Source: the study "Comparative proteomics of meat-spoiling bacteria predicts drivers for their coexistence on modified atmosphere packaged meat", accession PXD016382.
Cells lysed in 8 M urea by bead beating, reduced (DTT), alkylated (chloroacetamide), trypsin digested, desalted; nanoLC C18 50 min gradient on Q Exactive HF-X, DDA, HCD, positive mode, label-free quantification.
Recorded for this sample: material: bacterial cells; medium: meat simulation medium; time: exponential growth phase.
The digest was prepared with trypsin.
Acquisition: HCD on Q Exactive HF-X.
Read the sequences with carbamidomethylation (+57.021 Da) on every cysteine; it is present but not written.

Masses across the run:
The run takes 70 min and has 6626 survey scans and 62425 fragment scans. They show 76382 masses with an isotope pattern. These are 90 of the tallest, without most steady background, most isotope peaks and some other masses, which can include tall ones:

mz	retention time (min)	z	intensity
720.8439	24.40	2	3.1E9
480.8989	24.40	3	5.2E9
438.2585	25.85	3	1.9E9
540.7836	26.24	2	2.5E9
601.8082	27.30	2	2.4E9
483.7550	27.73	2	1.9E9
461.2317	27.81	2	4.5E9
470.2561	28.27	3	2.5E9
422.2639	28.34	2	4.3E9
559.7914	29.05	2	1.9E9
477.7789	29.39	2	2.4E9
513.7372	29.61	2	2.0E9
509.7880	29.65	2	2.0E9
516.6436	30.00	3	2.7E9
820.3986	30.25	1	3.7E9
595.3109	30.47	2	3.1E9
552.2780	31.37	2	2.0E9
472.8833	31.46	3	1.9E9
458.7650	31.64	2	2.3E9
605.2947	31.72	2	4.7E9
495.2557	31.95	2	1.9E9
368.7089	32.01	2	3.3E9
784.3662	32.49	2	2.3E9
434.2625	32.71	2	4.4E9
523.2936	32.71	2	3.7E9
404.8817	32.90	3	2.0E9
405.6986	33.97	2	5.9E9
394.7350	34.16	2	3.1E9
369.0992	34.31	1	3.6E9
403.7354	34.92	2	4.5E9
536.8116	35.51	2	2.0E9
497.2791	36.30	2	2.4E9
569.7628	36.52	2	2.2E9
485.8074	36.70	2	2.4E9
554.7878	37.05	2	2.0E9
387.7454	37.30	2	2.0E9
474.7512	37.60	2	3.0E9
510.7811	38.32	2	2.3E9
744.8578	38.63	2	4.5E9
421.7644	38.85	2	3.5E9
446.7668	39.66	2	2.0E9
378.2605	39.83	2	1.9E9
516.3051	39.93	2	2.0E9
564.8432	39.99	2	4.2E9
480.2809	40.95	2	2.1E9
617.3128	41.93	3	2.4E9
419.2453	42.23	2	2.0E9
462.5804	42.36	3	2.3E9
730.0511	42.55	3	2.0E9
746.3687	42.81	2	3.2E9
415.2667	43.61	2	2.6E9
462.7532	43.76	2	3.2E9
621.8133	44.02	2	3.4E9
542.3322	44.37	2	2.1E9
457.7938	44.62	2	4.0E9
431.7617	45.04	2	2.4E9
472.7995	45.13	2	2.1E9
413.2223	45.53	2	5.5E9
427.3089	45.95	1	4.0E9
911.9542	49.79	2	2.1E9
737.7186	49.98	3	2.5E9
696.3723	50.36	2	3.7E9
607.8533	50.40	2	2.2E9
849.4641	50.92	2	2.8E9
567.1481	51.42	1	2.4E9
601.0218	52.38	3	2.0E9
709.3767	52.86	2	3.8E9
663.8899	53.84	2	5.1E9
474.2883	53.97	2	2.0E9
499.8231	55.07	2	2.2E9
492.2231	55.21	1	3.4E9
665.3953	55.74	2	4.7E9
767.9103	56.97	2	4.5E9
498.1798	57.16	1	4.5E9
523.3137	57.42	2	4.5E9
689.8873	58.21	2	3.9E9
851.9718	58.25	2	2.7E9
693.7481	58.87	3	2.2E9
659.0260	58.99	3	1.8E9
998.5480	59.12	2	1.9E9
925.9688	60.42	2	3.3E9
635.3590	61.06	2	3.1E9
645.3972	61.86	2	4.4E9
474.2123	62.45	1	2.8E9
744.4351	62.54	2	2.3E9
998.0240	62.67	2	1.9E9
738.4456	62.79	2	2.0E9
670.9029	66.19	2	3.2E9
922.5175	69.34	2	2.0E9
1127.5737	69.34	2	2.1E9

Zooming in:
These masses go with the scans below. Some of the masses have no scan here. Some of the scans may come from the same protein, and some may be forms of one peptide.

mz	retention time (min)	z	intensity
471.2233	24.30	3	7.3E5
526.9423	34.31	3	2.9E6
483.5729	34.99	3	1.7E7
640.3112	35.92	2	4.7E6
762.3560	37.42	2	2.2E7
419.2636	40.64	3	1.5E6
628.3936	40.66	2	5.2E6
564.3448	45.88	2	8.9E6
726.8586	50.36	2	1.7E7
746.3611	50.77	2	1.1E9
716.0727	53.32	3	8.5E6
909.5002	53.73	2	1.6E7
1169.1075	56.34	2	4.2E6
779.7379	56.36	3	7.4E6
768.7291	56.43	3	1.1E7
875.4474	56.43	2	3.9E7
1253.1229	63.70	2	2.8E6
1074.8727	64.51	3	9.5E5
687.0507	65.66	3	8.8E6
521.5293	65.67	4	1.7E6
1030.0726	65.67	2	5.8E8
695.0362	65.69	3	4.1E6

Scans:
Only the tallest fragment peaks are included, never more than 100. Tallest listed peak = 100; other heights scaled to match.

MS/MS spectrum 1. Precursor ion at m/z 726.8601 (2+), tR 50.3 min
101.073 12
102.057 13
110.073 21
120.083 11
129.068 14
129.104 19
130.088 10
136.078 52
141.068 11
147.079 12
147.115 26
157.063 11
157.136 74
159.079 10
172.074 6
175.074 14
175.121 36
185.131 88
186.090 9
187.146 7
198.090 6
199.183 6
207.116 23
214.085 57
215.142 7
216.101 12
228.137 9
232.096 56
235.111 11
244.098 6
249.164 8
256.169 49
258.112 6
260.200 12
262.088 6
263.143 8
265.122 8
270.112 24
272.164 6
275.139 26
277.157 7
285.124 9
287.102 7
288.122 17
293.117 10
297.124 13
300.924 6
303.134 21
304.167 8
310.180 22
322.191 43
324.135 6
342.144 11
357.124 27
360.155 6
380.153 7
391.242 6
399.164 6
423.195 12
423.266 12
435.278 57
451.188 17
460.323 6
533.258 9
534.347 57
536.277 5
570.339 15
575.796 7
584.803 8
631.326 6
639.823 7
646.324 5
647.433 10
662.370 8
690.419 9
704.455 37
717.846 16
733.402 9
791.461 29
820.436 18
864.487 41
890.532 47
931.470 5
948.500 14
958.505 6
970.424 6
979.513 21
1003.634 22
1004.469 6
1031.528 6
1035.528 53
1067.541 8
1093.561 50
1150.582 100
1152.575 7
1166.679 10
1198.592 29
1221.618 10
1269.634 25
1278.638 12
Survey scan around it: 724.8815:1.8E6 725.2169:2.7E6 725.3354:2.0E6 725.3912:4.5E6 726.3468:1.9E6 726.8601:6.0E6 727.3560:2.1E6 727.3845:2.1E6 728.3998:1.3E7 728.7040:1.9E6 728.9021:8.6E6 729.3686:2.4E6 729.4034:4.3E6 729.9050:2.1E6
Annotation:
ion	m/z
y1 +R	175.121
y2 +F	322.191
y3 +L	435.278
y4 +V	534.347
y5 +I	647.433
y6 +G	704.455
y7 +C	864.487
y8 +D	979.513
y10 +GG	1093.561
y11 +G	1150.582
y11++	575.796
y12 +A	1221.618
y13 +G	1278.638
y13++	639.823
b2 +SS	175.074
b3 +G	232.096
b4 +A	303.134
b5 +G	360.155
b2-H2O	157.063
b3-H2O	214.085
b4-H2O	285.124
b5-H2O	342.144
b6-H2O	399.164
a2	147.079
a4	275.139
parent-H2O++	717.846
int. GGG	172.074
int. GAG	186.090
int. SGA-H2O	198.090
int. SGA	216.101
int. GGGD	287.102
imm F	120.083
Call: SSGAGGGDCGIVLFR (almost certain)
Source protein: phosphomevalonate kinase (RAK27_09905, A0AAW9K455)
Likely interfering peptide: ASEYIVTTESIIK, 2+, precursor 727.40. Ions: y1 147.115, b2 159.079, y2 260.200, b3 288.122, b4 451.188, y7 791.461, y8 890.532, y10 1166.679

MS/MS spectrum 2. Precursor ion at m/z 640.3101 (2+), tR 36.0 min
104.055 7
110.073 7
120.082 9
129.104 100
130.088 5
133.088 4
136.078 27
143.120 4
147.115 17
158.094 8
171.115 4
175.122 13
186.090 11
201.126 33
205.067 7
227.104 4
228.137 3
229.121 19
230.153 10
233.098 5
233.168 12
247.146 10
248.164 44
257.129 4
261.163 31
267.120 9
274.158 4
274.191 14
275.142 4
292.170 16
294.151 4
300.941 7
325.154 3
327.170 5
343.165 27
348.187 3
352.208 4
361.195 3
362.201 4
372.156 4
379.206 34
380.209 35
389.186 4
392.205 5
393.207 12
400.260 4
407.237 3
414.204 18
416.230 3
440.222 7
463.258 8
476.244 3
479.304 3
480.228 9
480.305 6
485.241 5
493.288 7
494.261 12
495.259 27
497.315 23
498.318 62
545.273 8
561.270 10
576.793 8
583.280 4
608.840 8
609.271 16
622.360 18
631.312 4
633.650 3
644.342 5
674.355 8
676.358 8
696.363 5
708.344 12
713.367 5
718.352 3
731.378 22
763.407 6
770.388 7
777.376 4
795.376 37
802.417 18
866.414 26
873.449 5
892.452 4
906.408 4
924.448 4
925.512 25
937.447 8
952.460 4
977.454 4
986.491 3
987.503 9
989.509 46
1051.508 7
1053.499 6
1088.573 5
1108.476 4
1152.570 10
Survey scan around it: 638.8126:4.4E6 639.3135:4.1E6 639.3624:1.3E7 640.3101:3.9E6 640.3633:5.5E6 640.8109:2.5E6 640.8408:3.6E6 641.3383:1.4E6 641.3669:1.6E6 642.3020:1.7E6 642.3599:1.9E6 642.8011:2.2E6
Annotation:
ion	m/z
y1 +R	175.122
y4 +SAM(ox)	480.228
y5 +E	609.271
y6 +V	708.344
y7 +S	795.376
y8 +A	866.414
y9 +A	937.447
b2 +DL	229.121
b3 +N	343.165
b4 +A	414.204
b5 +A	485.241
y1-NH3	158.094
y4-CH4SO	416.230
y5-CH4SO	545.273
y6-CH4SO	644.342
y7-CH4SO	731.378
y7-H2O++	389.186
y8-CH4SO	802.417
y9-CH4SO	873.449
y10-CH4SO	987.503
b3-H2O	325.154
a2	201.126
int. NAA	257.129
imm M	104.055
Call: DLNAASVESAM(ox)R (almost certain)
Source protein: Large ribosomal subunit protein uL11 (rplK, A0AAW9JRV0)

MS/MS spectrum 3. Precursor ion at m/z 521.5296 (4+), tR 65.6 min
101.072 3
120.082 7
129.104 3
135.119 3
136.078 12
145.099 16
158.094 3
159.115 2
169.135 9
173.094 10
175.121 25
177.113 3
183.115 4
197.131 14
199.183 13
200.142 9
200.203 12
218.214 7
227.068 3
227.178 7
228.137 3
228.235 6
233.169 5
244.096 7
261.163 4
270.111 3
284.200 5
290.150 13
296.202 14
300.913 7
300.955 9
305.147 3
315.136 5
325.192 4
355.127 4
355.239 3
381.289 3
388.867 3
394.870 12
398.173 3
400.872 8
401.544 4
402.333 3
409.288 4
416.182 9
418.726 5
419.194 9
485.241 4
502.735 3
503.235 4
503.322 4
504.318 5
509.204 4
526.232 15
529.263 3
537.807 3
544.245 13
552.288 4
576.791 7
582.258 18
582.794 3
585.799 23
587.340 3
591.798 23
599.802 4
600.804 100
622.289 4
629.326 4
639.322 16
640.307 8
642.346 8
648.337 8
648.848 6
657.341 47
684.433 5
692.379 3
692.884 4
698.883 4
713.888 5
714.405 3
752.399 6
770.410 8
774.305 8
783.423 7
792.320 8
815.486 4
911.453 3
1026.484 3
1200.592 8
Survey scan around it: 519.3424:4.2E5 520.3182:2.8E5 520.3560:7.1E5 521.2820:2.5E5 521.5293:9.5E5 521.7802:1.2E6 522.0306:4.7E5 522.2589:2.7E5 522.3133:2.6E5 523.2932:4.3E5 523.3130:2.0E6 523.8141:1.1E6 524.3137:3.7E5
Annotation: -
Call: unknown

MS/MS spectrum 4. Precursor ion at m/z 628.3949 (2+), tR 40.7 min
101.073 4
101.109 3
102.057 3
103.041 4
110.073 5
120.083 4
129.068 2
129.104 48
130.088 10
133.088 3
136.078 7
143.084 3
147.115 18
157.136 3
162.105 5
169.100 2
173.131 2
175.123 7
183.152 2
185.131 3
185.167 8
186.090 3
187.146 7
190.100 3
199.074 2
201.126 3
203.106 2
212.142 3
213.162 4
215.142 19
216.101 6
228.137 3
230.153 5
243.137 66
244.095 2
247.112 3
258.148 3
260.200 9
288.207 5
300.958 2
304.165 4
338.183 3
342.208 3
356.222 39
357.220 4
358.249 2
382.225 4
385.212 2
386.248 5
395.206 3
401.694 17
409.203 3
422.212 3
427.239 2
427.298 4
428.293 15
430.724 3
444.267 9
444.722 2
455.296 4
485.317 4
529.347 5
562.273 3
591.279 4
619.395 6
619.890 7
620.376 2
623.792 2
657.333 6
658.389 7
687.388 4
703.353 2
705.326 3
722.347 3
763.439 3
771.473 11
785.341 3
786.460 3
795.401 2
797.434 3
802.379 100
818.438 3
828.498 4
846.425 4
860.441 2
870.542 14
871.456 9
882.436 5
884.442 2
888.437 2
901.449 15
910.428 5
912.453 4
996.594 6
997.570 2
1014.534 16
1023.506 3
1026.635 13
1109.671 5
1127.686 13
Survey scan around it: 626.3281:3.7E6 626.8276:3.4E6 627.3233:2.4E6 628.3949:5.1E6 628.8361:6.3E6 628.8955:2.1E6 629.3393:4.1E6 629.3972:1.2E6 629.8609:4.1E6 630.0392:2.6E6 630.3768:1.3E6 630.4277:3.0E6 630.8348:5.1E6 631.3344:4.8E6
Annotation:
ion	m/z
y1 +K	147.115
y2 +L	260.200
y4 +PA	428.293
y5 +T	529.347
y6 +E	658.389
y7 +I	771.473
y8 +V	870.542
y10 +GV	1026.635
y11 +T	1127.686
b2 +KT	230.153
b4 +GV	386.248
b5 +V	485.317
b8 +IET	828.498
b10 +PA	996.594
b11 +L	1109.671
y1-H2O	129.104
y1-NH3	130.088
b2-H2O	212.142
a1	101.109
a4	358.249
parent-H2O++	619.395
imm E	102.057
Call: KTGVVIETPALK (almost certain)
Source protein: phosphomevalonate kinase (RAK27_09905, A0AAW9K455)

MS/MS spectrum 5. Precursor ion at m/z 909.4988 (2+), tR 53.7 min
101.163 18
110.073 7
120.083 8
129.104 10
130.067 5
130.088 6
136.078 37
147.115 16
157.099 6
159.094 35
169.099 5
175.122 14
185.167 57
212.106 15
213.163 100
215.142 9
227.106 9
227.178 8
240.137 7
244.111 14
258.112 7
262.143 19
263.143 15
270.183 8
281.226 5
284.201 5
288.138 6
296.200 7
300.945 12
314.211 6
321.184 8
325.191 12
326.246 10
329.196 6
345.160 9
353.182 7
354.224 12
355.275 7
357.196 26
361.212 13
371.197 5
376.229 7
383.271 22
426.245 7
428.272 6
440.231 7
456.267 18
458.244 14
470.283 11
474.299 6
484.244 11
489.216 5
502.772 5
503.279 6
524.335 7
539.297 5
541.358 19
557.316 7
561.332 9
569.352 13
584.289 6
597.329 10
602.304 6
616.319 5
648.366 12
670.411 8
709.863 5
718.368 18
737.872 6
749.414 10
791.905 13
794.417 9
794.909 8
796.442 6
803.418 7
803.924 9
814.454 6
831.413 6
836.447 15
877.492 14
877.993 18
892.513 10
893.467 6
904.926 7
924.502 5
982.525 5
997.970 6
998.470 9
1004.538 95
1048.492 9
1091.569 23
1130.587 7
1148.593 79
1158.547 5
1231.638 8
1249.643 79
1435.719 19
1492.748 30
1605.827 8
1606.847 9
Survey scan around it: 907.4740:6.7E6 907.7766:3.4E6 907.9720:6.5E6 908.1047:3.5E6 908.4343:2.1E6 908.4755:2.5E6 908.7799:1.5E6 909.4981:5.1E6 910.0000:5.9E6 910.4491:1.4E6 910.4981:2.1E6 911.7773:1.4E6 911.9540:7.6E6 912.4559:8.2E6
Annotation:
ion	m/z
y1 +K	147.115
y2 +D	262.143
y3 +V	361.212
y4 +L	474.299
y5 +S	561.332
y6 +S	648.366
y7 +T	749.414
y8 +S	836.447
y10 +PA	1004.538
y10++	502.772
y11 +S	1091.569
y12 +G	1148.593
y13 +T	1249.643
y14 +W	1435.719
y14++	718.368
y15 +G	1492.748
y16 +I	1605.827
y16++	803.418
b2 +LV	213.163
b3 +I	326.246
b4 +G	383.271
b5 +W	569.352
b8 +TGS	814.454
y1-H2O	129.104
y1-NH3	130.088
y12-H2O	1130.587
y13-H2O	1231.638
y13-H2O++	616.319
y15-H2O++	737.872
y16-H2O++	794.417
y16-NH3++	794.909
b8-H2O	796.442
a2	185.167
a4	355.275
a5	541.358
int. PA	169.099
int. GW	244.111
int. VIG	270.183
int. WT	288.138
int. GWT	345.160
int. IGW	357.196
int. VIGW	456.267
int. IGWT	458.244
imm W	159.094
y10++ 13C	503.279
y16++ 13C	803.924
Call: LVIGWTGSPASTSSLVDK (almost certain)
Source protein: phosphomevalonate kinase (RAK27_09905, A0AAW9K455)

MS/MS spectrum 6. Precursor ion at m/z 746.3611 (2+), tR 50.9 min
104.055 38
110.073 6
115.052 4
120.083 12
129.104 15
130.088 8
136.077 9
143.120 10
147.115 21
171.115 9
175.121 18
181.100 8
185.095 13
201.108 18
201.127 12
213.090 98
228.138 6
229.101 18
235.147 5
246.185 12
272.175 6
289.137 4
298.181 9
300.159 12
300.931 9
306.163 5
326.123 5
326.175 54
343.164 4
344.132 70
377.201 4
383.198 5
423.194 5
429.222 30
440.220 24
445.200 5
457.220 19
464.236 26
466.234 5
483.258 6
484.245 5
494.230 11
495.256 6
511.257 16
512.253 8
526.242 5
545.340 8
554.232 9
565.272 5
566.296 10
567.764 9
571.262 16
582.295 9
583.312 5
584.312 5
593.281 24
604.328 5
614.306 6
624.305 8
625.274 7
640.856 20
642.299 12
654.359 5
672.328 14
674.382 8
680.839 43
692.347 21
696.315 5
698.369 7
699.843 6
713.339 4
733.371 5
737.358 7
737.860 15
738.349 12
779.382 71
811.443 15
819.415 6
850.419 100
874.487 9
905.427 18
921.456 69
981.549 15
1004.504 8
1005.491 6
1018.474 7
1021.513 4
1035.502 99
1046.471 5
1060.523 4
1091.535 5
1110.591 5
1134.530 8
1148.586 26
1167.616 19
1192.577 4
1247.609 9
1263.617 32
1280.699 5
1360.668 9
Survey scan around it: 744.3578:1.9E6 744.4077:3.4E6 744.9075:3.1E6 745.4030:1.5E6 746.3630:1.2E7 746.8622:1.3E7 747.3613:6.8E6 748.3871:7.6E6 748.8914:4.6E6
Annotation:
ion	m/z
y1 +R	175.121
y2 +M	306.163
y3 +A	377.201
y4 +S	464.236
y5 +E	593.281
y6 +V	692.347
y7 +S	779.382
y8 +A	850.419
y9 +A	921.456
y10 +N	1035.502
y11 +L	1148.586
y12 +D	1263.617
y13 +P	1360.668
y13++	680.839
b2 +MP	229.101
b3 +D	344.132
b4 +L	457.220
b5 +N	571.262
b6 +A	642.299
b7 +A	713.339
y2-NH3	289.137
y10-NH3	1018.474
y13-NH3++	672.328
b3-H2O	326.123
b5-NH3	554.232
b6-NH3	625.274
b7-NH3	696.315
a2	201.108
a4	429.222
a6	614.306
parent-H2O++	737.358
int. PD-CO	185.095
int. PD	213.090
int. LN	228.138
int. PDL	326.175
int. DLN	343.164
int. PDLN	440.220
int. PDLNA	511.257
int. PDLNAA	582.295
imm M	104.055
Call: MPDLNAASVESAMR (almost certain)
Source protein: Large ribosomal subunit protein uL11 (rplK, A0AAW9JRV0)

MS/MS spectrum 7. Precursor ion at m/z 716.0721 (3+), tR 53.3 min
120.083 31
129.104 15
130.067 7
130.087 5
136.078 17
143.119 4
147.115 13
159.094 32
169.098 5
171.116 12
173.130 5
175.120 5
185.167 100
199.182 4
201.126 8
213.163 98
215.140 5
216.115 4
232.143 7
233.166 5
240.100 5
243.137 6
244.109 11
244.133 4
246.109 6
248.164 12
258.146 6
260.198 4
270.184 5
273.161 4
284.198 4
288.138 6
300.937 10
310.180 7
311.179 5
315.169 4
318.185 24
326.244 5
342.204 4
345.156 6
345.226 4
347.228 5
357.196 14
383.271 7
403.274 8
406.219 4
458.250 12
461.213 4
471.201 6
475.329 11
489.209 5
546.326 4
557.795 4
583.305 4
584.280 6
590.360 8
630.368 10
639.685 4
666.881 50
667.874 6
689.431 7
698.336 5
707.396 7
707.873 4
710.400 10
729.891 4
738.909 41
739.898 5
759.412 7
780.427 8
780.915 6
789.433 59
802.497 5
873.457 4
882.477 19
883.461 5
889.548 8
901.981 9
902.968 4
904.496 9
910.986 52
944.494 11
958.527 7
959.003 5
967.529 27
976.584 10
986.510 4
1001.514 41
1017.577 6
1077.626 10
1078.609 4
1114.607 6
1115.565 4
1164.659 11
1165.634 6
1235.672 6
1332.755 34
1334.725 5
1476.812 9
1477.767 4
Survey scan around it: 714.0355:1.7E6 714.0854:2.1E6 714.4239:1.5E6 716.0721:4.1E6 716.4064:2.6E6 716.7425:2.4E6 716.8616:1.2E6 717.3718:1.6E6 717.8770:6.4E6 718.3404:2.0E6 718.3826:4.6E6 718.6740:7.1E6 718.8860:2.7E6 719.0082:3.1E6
Against scan 5, the neutral mass is about 328.21 Da heavier. Recurring here: that scan's b2, b3, b4 and y1. Shifted by that mass: scan 5's y2 to 590.360 (y5 here), y3 to 689.431 (y6 here), y5 to 889.548 (y8 here), y6 to 976.584 (y9 here), y7 to 1077.626 (y10 here).
Annotation:
ion	m/z
y1 +K	147.115
y2 +T	248.164
y4 +KV	475.329
y5 +D	590.360
y6 +V	689.431
y8 +SL	889.548
y9 +S	976.584
y10 +T	1077.626
y11 +S	1164.659
y13 +PA	1332.755
y13++	666.881
y14++ +S	710.400
y15 +G	1476.812
y15++	738.909
y16++ +T	789.433
y17++ +W	882.477
y18++ +G	910.986
y19++ +I	967.529
b2 +LV	213.163
b3 +I	326.244
b4 +G	383.271
y1-H2O	129.104
y1-NH3	130.087
y16-H2O++	780.427
y16-NH3++	780.915
y18-H2O++	901.981
y19-H2O++	958.527
a2	185.167
int. IG-CO	143.119
int. PA	169.098
int. IG	171.116
int. SL-CO	173.130
int. SL	201.126
int. DK	244.133
int. TGS	246.109
int. VIG	270.184
int. WT	288.138
int. IGW	357.196
imm W	159.094
Call: LVIGWTGSPASTSSLVDKVTK (almost certain)
Source protein: phosphomevalonate kinase (RAK27_09905, A0AAW9K455)

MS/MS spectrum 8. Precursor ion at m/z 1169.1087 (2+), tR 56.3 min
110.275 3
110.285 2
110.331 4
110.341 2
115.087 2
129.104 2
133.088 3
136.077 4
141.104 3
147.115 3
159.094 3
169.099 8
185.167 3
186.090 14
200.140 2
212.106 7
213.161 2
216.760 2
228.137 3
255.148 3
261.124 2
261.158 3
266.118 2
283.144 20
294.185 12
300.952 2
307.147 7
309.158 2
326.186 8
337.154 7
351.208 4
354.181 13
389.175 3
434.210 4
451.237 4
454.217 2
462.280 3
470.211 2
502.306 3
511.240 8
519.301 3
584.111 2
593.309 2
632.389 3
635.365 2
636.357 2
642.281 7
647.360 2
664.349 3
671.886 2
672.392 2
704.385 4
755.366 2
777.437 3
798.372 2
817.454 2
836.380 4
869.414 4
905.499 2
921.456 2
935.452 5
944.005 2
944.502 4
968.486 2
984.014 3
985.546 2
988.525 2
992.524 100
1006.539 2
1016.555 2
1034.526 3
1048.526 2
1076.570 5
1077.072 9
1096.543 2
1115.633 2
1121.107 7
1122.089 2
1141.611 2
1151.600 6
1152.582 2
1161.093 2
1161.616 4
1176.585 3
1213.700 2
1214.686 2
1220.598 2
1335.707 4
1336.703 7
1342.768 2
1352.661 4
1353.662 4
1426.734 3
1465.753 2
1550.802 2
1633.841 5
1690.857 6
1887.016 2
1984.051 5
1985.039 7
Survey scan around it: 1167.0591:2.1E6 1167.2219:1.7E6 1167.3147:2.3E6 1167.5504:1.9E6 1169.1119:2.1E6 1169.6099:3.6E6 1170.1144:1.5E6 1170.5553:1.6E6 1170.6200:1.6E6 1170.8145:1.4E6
Annotation:
ion	m/z
y1 +K	147.115
y2 +C	307.147
y3 +F	454.217
y4 +G	511.240
y5 +M	642.281
y6 +I	755.366
y7 +N	869.414
y8 +V	968.486
y9 +Q	1096.543
y12 +GQA	1352.661
y13 +L	1465.753
y15 +PA	1633.841
y16 +G	1690.857
y18++ +PV	944.005
y19 +P	1984.051
y19++	992.524
y21++ +PA	1076.570
b2 +AN	186.090
b3 +P	283.144
b4 +A	354.181
b5 +P	451.237
b7 +PV	647.360
b8 +G	704.385
y1-H2O	129.104
y19-NH3++	984.014
b3-NH3	266.118
b4-NH3	337.154
b5-NH3	434.210
a3	255.148
a4	326.186
int. PA-CO	141.104
int. PA	169.099
int. QV-CO	200.140
int. NP	212.106
int. QV	228.137
int. PPV	294.185
int. PPVG	351.208
int. PAPPV	462.280
int. PAPPVG	519.301
y18++ 13C	944.502
y21++ 13C	1077.072
y12 13C	1353.662
y19 13C	1985.039
Call: ANPAPPVGPALGQAQVNIMGFCK (almost certain)
Source protein: Large ribosomal subunit protein uL11 (rplK, A0AAW9JRV0)

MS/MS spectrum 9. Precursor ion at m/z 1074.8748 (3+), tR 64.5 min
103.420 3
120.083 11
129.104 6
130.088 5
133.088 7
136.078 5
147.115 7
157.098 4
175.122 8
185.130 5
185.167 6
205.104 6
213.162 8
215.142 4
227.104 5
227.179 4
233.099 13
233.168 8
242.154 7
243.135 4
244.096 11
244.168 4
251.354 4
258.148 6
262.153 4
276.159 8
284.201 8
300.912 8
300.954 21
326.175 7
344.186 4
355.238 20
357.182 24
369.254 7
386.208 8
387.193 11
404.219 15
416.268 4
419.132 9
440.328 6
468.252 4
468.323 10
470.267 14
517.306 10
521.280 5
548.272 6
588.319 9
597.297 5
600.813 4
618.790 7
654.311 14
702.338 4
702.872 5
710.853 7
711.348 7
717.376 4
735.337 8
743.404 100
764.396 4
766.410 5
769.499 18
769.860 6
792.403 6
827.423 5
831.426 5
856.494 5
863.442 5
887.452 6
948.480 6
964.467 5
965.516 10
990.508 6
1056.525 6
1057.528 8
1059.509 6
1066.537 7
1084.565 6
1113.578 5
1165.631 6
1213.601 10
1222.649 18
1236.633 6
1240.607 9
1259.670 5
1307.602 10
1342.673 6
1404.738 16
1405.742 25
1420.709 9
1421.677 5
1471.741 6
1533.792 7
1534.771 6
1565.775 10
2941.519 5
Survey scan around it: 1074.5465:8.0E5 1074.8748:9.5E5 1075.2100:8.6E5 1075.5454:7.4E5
Annotation:
ion	m/z
y1 +K	147.115
y2 +E	276.159
y3 +Q	404.219
y4 +I	517.306
y6 +PE	743.404
y7 +I	856.494
b10++	618.790
b11 +A	1307.602
b11++	654.311
b12 +L	1420.709
b12++	710.853
b13 +I	1533.792
b14++ +Q	831.426
b21++	1240.607
y1-H2O	129.104
y1-NH3	130.088
y2-H2O	258.148
y3-H2O	386.208
y3-NH3	387.193
b12-NH3++	702.338
a2	233.168
int. DIP	326.175
int. LIQ	355.238
int. LQD	357.182
int. PEIQ	468.252
int. PEIQE	597.297
imm F	120.083
b12++ 13C	711.348
Call: FLQDSKECVEALIQAFEENDIPEIQEK (highly likely)
Source protein: phosphomevalonate kinase (RAK27_09905, A0AAW9K455)

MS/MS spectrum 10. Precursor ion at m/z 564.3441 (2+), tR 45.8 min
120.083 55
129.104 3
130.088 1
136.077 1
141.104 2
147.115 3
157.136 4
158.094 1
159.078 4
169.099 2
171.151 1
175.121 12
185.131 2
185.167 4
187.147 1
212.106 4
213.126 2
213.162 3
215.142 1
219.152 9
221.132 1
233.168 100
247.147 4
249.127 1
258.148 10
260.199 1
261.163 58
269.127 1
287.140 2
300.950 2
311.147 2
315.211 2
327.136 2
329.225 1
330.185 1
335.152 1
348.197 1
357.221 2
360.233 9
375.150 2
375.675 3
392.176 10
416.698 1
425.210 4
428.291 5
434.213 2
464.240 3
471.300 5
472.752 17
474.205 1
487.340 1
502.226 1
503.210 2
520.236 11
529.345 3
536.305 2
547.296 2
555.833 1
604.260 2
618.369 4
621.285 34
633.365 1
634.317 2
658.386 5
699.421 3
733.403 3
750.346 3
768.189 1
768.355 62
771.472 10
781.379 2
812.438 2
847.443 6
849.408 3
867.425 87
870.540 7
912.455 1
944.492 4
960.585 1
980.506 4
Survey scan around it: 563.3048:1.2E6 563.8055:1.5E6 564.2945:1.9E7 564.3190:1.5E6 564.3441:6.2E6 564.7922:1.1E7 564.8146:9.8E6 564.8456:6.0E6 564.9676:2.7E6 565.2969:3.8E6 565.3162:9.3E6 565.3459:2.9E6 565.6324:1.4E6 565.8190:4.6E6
Against scan 4, this peptide measures about 128.10 Da lighter. Shared peaks include scan 4's y1, y2, y4, y5, y6, y7 and y8. Moved by the same mass: scan 4's b4 to 258.148 (b3 here), b5 to 357.221 (b4 here).
Annotation:
ion	m/z
y1 +K	147.115
y2 +L	260.199
y4 +PA	428.291
y5 +T	529.345
y6 +E	658.386
y7 +I	771.472
y8 +V	870.540
b2 +TG	159.078
b3 +V	258.148
b4 +V	357.221
y1-H2O	129.104
y1-NH3	130.088
a4	329.225
parent-NH3++	555.833
Call: TGVVIETPALK (highly likely)
Source protein: phosphomevalonate kinase (RAK27_09905, A0AAW9K455)

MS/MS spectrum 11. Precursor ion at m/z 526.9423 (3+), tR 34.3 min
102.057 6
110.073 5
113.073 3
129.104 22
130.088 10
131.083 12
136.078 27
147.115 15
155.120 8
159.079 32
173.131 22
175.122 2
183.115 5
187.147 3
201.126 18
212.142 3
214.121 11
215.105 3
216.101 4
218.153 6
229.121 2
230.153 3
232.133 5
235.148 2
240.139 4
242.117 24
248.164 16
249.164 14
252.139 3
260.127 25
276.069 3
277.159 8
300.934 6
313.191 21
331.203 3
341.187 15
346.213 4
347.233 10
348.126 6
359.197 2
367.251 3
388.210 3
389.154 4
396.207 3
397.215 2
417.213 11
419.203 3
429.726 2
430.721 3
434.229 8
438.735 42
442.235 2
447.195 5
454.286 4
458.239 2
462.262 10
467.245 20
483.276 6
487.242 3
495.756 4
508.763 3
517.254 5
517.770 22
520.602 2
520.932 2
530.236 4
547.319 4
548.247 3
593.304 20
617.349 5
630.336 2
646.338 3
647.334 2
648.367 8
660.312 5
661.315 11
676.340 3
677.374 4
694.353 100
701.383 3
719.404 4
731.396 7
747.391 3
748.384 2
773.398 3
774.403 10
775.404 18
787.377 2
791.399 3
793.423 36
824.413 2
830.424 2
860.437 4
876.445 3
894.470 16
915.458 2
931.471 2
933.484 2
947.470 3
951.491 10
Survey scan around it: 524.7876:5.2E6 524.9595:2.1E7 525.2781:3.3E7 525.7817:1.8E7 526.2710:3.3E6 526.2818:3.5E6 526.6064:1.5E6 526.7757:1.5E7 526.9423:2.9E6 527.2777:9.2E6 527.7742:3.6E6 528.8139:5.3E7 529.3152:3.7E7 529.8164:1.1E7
Annotation:
ion	m/z
y1 +K	147.115
y2 +A	218.153
y4 +GA	346.213
y5 +H	483.276
y6 +Y	646.338
y7 +T	747.391
y9 +AE	947.470
b4	517.254
b5 +L	630.336
b6 +A	701.383
b7 +E	830.424
b8 +T	931.471
y1-H2O	129.104
y1-NH3	130.088
y2-NH3	201.126
parent-NH3+++	520.602
imm E	102.057
imm H	110.073
imm Y	136.078
parent-NH3+++ 13C	520.932
Call: KLCDLAETYHGAAK at M+2 (highly likely)
Source protein: phosphomevalonate kinase (RAK27_09905, A0AAW9K455)

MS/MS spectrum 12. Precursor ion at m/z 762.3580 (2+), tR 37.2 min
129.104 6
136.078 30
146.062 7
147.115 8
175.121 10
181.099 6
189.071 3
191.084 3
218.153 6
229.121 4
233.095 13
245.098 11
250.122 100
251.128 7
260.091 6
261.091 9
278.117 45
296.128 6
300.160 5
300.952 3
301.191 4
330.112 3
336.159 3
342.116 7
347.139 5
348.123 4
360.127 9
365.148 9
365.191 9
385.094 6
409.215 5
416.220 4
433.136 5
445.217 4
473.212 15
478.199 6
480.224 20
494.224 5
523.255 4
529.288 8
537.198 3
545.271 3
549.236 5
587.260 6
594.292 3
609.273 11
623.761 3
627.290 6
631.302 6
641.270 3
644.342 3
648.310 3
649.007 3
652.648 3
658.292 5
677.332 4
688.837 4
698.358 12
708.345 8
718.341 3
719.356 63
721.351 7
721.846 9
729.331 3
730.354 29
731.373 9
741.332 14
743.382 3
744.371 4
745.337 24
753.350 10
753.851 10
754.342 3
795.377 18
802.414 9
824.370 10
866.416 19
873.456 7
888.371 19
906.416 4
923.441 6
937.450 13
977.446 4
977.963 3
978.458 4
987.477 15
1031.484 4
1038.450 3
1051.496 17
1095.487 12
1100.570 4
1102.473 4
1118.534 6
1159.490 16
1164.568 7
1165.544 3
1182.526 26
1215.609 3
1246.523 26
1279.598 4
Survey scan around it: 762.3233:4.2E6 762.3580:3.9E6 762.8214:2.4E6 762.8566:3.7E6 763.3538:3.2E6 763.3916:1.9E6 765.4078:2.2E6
Against scan 2, this peptide measures about 244.10 Da heavier. The peaks in common include that scan's y1, y4, y5, y6, y7, y8 and y9. Shifted by that mass: scan 2's b2 to 473.212 (b4 here), b3 to 587.260 (b5 here), b4 to 658.292 (b6 here), b5 to 729.331 (b7 here).
Annotation:
ion	m/z
y1 +R	175.121
y4 +SAM(ox)	480.224
y5 +E	609.273
y6 +V	708.345
y7 +S	795.377
y8 +A	866.416
y9 +A	937.450
y10 +N	1051.496
y12 +DL	1279.598
y13++ +P	688.837
b2 +M(ox)P	245.098
b3 +D	360.127
b4 +L	473.212
b5 +N	587.260
b6 +A	658.292
b7 +A	729.331
y5-CH4SO	545.271
y6-CH4SO	644.342
y7-CH4SO	731.373
y8-CH4SO	802.414
y9-CH4SO	873.456
y12-CH4SO	1215.609
y12-H2O++	631.302
b2-CH4SO	181.099
b3-CH4SO	296.128
b3-H2O	342.116
b4-CH4SO	409.215
b5-CH4SO	523.255
b6-CH4SO	594.292
b6-NH3	641.270
a4	445.217
parent-CH4SO++	730.354
parent-H2O++	753.350
parent-H2O++ 13C	753.851
Call: M(ox)PDLNAASVESAM(ox)R (almost certain)
Source protein: Large ribosomal subunit protein uL11 (rplK, A0AAW9JRV0)
Likely interfering peptide: NYSGDVM(ox)NFDM(ox)AK, 2+, precursor 762.32. Ions: y1 147.115, y2 218.153, b2 278.117, b3 365.148, y3 365.191, b5 537.198, y5 627.290, y6 741.332, y7 888.371, y9 1102.473, y10 1159.490, y11 1246.523

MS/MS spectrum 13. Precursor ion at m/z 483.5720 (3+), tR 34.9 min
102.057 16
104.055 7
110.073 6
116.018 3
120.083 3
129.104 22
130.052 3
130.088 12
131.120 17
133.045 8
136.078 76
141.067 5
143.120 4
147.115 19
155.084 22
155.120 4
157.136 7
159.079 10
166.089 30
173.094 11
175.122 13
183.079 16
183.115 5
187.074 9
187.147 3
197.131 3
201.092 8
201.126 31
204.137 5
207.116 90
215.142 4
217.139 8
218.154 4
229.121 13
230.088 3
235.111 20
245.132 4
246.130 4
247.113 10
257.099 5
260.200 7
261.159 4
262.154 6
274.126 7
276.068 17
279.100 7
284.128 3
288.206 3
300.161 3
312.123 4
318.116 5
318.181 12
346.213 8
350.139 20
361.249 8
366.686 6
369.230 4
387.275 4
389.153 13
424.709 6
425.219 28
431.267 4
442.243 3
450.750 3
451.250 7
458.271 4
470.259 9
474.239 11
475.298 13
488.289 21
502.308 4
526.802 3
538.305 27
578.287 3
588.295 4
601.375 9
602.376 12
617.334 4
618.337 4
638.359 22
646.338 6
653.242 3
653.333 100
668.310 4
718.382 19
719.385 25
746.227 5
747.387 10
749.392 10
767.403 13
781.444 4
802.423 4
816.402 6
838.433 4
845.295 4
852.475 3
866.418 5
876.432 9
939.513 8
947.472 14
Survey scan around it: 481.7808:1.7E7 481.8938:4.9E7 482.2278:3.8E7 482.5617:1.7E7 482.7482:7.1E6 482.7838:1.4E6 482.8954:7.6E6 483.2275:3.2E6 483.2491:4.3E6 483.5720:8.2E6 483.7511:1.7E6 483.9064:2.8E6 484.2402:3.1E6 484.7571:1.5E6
Annotation:
ion	m/z
y1 +K	147.115
y2 +A	218.154
y4 +GA	346.213
y6 +YH	646.338
y7 +T	747.387
y8 +E	876.432
y9 +A	947.472
y9++	474.239
y11++ +DL	588.295
y12++ +C	668.310
b2 +LC	274.126
b3 +D	389.153
y1-H2O	129.104
y1-NH3	130.088
y2-NH3	201.126
a2	246.130
int. DLA	300.161
imm E	102.057
imm H	110.073
imm C(cam)	133.045
imm Y	136.078
Call: LCDLAETYHGAAK (almost certain)
Source protein: phosphomevalonate kinase (RAK27_09905, A0AAW9K455)
Likely interfering peptide: VM(ox)TDDVIR, 2+, precursor 482.75. Ions: y1 175.122, b2 247.113, y2 288.206, y3 387.275, y4 502.308, y5 617.334, y6 718.382

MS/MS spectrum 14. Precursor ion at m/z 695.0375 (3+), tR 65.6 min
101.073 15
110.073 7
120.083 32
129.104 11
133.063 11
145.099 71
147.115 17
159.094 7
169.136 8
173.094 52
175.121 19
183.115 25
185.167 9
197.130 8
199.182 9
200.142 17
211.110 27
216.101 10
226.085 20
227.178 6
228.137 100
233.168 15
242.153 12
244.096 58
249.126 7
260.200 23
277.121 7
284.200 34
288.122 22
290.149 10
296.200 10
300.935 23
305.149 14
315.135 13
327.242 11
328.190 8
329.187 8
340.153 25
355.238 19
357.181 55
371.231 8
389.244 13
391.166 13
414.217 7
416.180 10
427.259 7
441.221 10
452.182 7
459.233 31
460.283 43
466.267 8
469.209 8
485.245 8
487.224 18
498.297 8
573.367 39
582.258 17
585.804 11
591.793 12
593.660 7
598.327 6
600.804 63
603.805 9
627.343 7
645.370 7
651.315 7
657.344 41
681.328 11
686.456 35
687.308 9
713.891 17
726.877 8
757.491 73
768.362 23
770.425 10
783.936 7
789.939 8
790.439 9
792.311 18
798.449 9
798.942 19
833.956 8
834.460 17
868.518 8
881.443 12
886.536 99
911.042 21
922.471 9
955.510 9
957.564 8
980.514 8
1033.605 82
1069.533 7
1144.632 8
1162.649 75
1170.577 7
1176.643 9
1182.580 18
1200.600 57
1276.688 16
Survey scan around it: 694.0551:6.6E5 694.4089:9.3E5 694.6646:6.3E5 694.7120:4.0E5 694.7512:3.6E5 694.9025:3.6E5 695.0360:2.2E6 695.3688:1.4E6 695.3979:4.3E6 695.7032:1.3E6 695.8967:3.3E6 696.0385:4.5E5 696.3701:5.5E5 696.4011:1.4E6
Annotation: -
Call: no peptide assigned

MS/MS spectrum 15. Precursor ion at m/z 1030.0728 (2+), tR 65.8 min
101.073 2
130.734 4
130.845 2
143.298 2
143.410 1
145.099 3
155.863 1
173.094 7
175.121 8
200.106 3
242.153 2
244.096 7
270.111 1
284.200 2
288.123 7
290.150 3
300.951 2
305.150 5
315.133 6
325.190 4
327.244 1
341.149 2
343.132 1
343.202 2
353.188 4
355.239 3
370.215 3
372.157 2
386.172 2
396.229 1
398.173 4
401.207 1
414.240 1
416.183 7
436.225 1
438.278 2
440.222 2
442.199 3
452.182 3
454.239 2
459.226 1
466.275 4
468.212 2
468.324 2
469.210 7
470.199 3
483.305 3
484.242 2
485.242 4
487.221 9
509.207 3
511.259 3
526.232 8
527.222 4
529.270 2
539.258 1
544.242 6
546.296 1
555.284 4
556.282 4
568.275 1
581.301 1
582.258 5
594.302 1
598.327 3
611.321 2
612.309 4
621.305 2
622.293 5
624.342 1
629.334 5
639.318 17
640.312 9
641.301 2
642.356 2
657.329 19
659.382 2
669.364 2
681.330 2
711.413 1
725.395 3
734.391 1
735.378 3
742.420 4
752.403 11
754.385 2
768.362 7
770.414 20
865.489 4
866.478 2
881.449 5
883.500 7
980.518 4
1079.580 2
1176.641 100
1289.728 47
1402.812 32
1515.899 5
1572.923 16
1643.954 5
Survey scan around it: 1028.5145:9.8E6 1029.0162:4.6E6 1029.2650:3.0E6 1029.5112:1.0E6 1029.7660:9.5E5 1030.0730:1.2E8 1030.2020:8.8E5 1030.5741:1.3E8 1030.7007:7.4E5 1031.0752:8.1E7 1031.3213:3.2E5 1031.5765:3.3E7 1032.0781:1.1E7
Annotation:
ion	m/z
y1 +R	175.121
y2 +D	290.150
y4 +YE	582.258
y5 +V	681.330
y6 +S	768.362
y7 +I	881.449
y8 +V	980.518
y9 +V	1079.580
y10 +P	1176.641
y11 +I	1289.728
y12 +I	1402.812
y13 +L	1515.899
y14 +G	1572.923
y15 +A	1643.954
b2 +TA	173.094
b3 +D	288.123
b4 +Q	416.183
b5 +A	487.221
b6 +G	544.242
b7 +L	657.329
b8 +I	770.414
b9 +I	883.500
b3-H2O	270.111
b4-H2O	398.173
b5-H2O	469.210
b5-NH3	470.199
b6-H2O	526.232
b6-NH3	527.222
b7-H2O	639.318
b8-H2O	752.403
b9-H2O	865.489
b9-NH3	866.478
a2	145.099
a5	459.226
a7	629.334
a8	742.420
int. QA	200.106
int. AGL	242.153
int. DQ	244.096
int. GLI	284.200
int. ADQ	315.133
int. AGLI	355.239
int. QAGL	370.215
int. DQAG	372.157
int. ADQA	386.172
imm Q	101.073
Call: TADQAGLIIPVVISVYEDR (almost certain)
Source protein: Large ribosomal subunit protein uL11 (rplK, A0AAW9JRV0)

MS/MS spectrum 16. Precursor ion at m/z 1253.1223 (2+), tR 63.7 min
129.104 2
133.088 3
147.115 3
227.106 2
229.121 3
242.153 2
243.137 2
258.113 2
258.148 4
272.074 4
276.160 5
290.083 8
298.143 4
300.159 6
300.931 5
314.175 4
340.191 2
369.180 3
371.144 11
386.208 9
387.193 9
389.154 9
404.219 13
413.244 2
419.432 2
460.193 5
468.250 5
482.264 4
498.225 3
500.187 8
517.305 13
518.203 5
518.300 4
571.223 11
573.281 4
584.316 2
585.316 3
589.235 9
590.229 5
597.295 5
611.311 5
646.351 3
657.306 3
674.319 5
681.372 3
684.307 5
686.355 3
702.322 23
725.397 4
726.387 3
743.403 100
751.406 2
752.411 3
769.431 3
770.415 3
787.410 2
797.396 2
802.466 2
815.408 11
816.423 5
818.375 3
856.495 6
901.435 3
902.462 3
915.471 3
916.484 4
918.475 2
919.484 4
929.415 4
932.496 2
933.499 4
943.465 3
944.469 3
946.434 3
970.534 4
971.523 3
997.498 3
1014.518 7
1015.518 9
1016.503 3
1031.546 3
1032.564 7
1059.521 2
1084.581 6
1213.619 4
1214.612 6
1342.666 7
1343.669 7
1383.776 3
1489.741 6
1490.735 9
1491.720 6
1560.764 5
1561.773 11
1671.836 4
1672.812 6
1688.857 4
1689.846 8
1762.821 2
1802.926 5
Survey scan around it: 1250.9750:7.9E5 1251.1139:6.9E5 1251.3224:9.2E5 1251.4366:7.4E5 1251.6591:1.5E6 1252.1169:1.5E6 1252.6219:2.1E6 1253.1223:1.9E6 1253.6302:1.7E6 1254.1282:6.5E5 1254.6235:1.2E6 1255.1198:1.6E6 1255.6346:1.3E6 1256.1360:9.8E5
Annotation:
ion	m/z
y1 +K	147.115
y2 +E	276.160
y3 +Q	404.219
y4 +I	517.305
y5 +E	646.351
y6 +P	743.403
y7 +I	856.495
y8 +D	971.523
y10 +EN	1214.612
y12 +FE	1490.735
y13 +A	1561.773
b2 +EC	290.083
b3 +V	389.154
b4 +E	518.203
b5 +A	589.235
b6 +L	702.322
b7 +I	815.408
b8 +Q	943.465
y1-H2O	129.104
y2-H2O	258.148
y3-H2O	386.208
y3-NH3	387.193
y6-H2O	725.397
b2-H2O	272.074
b3-H2O	371.144
b4-H2O	500.187
b5-H2O	571.223
b6-H2O	684.307
b7-H2O	797.396
a7	787.410
a8	915.471
int. PE	227.106
int. VE	229.121
int. IQ	242.153
int. EI	243.137
int. QE	258.113
int. VEA	300.159
int. EAL	314.175
int. IPE	340.191
int. VEAL	413.244
int. CVEA	460.193
int. PEIQ	468.250
int. PEIQE	597.295
b8 13C	944.469
Call: ECVEALIQAFEENDIPEIQEK at M+1 (almost certain)
Source protein: phosphomevalonate kinase (RAK27_09905, A0AAW9K455)

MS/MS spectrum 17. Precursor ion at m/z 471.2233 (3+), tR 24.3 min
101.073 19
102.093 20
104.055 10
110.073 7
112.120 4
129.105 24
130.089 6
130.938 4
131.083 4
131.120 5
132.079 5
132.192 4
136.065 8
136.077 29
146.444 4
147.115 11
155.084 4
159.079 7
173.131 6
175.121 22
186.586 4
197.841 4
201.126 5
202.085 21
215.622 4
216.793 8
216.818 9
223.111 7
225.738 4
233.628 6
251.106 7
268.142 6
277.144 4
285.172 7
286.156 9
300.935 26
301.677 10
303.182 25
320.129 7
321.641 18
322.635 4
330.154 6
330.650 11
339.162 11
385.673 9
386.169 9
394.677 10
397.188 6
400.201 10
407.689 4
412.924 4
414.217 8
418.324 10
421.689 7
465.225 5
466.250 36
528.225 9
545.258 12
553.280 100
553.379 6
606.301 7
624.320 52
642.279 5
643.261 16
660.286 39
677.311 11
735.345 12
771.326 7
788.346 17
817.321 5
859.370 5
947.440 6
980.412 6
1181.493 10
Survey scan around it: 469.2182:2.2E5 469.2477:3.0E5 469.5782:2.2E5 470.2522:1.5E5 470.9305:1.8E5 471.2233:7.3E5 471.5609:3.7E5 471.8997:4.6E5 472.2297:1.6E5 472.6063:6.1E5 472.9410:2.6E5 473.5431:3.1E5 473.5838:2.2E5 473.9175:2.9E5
Annotation:
ion	m/z
y1 +R	175.121
y2 +Q	303.182
y3 +Y	466.250
y3++	233.628
y4 +S	553.280
y4++	277.144
y5 +A	624.320
b2 +QR	285.172
b3 +E	414.217
b4 +M	545.258
b5 +D	660.286
b5++	330.650
b6 +Q	788.346
b6++	394.677
y2-NH3	286.156
b2-NH3	268.142
b3-NH3	397.188
b4-NH3	528.225
b5-H2O	642.279
b5-NH3	643.261
b5-H2O++	321.641
b6-NH3	771.326
b6-H2O++	385.673
a1	101.073
parent-H2O+++	465.225
int. AS-CO	131.083
int. AS	159.079
int. SY-CO	223.111
int. SY	251.106
imm M	104.055
imm Y	136.077
Call: QREMDQASYQR (almost certain)
Source protein: phosphomevalonate kinase (RAK27_09905, A0AAW9K455)

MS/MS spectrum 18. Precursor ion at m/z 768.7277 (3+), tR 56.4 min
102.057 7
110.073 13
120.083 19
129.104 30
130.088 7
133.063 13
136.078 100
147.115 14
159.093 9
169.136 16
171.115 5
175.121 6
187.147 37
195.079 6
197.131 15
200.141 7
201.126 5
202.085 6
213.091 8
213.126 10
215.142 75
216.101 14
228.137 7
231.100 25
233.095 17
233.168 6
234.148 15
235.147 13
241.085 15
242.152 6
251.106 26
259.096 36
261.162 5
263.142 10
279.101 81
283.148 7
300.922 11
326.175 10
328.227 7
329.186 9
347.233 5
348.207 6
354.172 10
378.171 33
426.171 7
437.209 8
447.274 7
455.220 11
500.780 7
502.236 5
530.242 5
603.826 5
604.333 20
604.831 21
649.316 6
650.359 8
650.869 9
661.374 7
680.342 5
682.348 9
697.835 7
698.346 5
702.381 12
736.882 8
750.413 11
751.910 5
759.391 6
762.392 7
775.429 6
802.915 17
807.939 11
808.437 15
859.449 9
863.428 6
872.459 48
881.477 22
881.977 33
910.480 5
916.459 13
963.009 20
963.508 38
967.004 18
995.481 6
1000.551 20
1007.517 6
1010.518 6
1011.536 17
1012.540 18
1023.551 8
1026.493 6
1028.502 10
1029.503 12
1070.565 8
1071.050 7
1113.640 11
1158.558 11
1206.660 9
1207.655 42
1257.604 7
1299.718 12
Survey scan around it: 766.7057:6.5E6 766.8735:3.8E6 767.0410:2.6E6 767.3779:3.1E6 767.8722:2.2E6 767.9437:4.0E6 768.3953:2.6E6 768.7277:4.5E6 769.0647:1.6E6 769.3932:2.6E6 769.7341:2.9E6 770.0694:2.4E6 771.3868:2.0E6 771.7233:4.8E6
Annotation:
ion	m/z
y2 +GG	133.063
y9	995.481
y10 +Y	1158.558
y11 +V	1257.604
y12++ +H	697.835
y14++ +PL	802.915
y15++ +L	859.449
y16++ +N	916.459
y17++ +T	967.004
y18++ +I	1023.551
b2 +EE	259.096
b8	910.480
y3-H2O	228.137
b2-H2O	241.085
b3-H2O	354.172
b4-H2O	455.220
b6-H2O	682.348
a1	102.057
a2	231.100
int. ITN	329.186
int. PLH	348.207
int. YFD	426.171
int. PLHV	447.274
imm H	110.073
imm F	120.083
imm Y	136.078
Call: EEITNLPLHVYFDKETELGG (highly likely)
Source protein: phosphomevalonate kinase (RAK27_09905, A0AAW9K455)

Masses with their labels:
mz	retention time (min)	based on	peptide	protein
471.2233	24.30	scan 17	QREMDQASYQR	phosphomevalonate kinase (A0AAW9K455)
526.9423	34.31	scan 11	KLCDLAETYHGAAK at M+2	phosphomevalonate kinase (A0AAW9K455)
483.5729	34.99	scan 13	LCDLAETYHGAAK	phosphomevalonate kinase (A0AAW9K455)
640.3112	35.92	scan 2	DLNAASVESAM(ox)R	rplK
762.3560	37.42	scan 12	M(ox)PDLNAASVESAM(ox)R	rplK
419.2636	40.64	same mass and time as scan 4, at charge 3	KTGVVIETPALK	phosphomevalonate kinase (A0AAW9K455)
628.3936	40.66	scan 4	KTGVVIETPALK	phosphomevalonate kinase (A0AAW9K455)
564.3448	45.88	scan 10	TGVVIETPALK	phosphomevalonate kinase (A0AAW9K455)
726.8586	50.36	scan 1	SSGAGGGDCGIVLFR	phosphomevalonate kinase (A0AAW9K455)
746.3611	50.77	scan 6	MPDLNAASVESAMR	rplK
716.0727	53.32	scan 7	LVIGWTGSPASTSSLVDKVTK	phosphomevalonate kinase (A0AAW9K455)
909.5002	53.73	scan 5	LVIGWTGSPASTSSLVDK	phosphomevalonate kinase (A0AAW9K455)
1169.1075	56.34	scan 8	ANPAPPVGPALGQAQVNIMGFCK	rplK
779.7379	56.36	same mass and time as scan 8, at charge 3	ANPAPPVGPALGQAQVNIMGFCK	rplK
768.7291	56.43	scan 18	EEITNLPLHVYFDKETELGG	phosphomevalonate kinase (A0AAW9K455)
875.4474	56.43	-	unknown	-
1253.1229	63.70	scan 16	ECVEALIQAFEENDIPEIQEK at M+1	phosphomevalonate kinase (A0AAW9K455)
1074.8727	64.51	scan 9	FLQDSKECVEALIQAFEENDIPEIQEK	phosphomevalonate kinase (A0AAW9K455)
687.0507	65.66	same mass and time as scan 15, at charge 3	TADQAGLIIPVVISVYEDR	rplK
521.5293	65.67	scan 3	unknown	-
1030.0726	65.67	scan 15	TADQAGLIIPVVISVYEDR	rplK
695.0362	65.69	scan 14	unknown	-

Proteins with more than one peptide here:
- Scans 1, 4, 5, 7, 9, 10, 11, 13, 16, 17 and 18: 11 peptides of phosphomevalonate kinase (RAK27_09905, A0AAW9K455). These scans cover residues 216-274, 288-328 and 343-362 of its 362 residues.
- Scans 2, 6, 8, 12 and 15: 4 peptides of Large ribosomal subunit protein uL11 (rplK, A0AAW9JRV0). These scans cover residues 18-40, 46-64 and 113-126 of its 141 residues.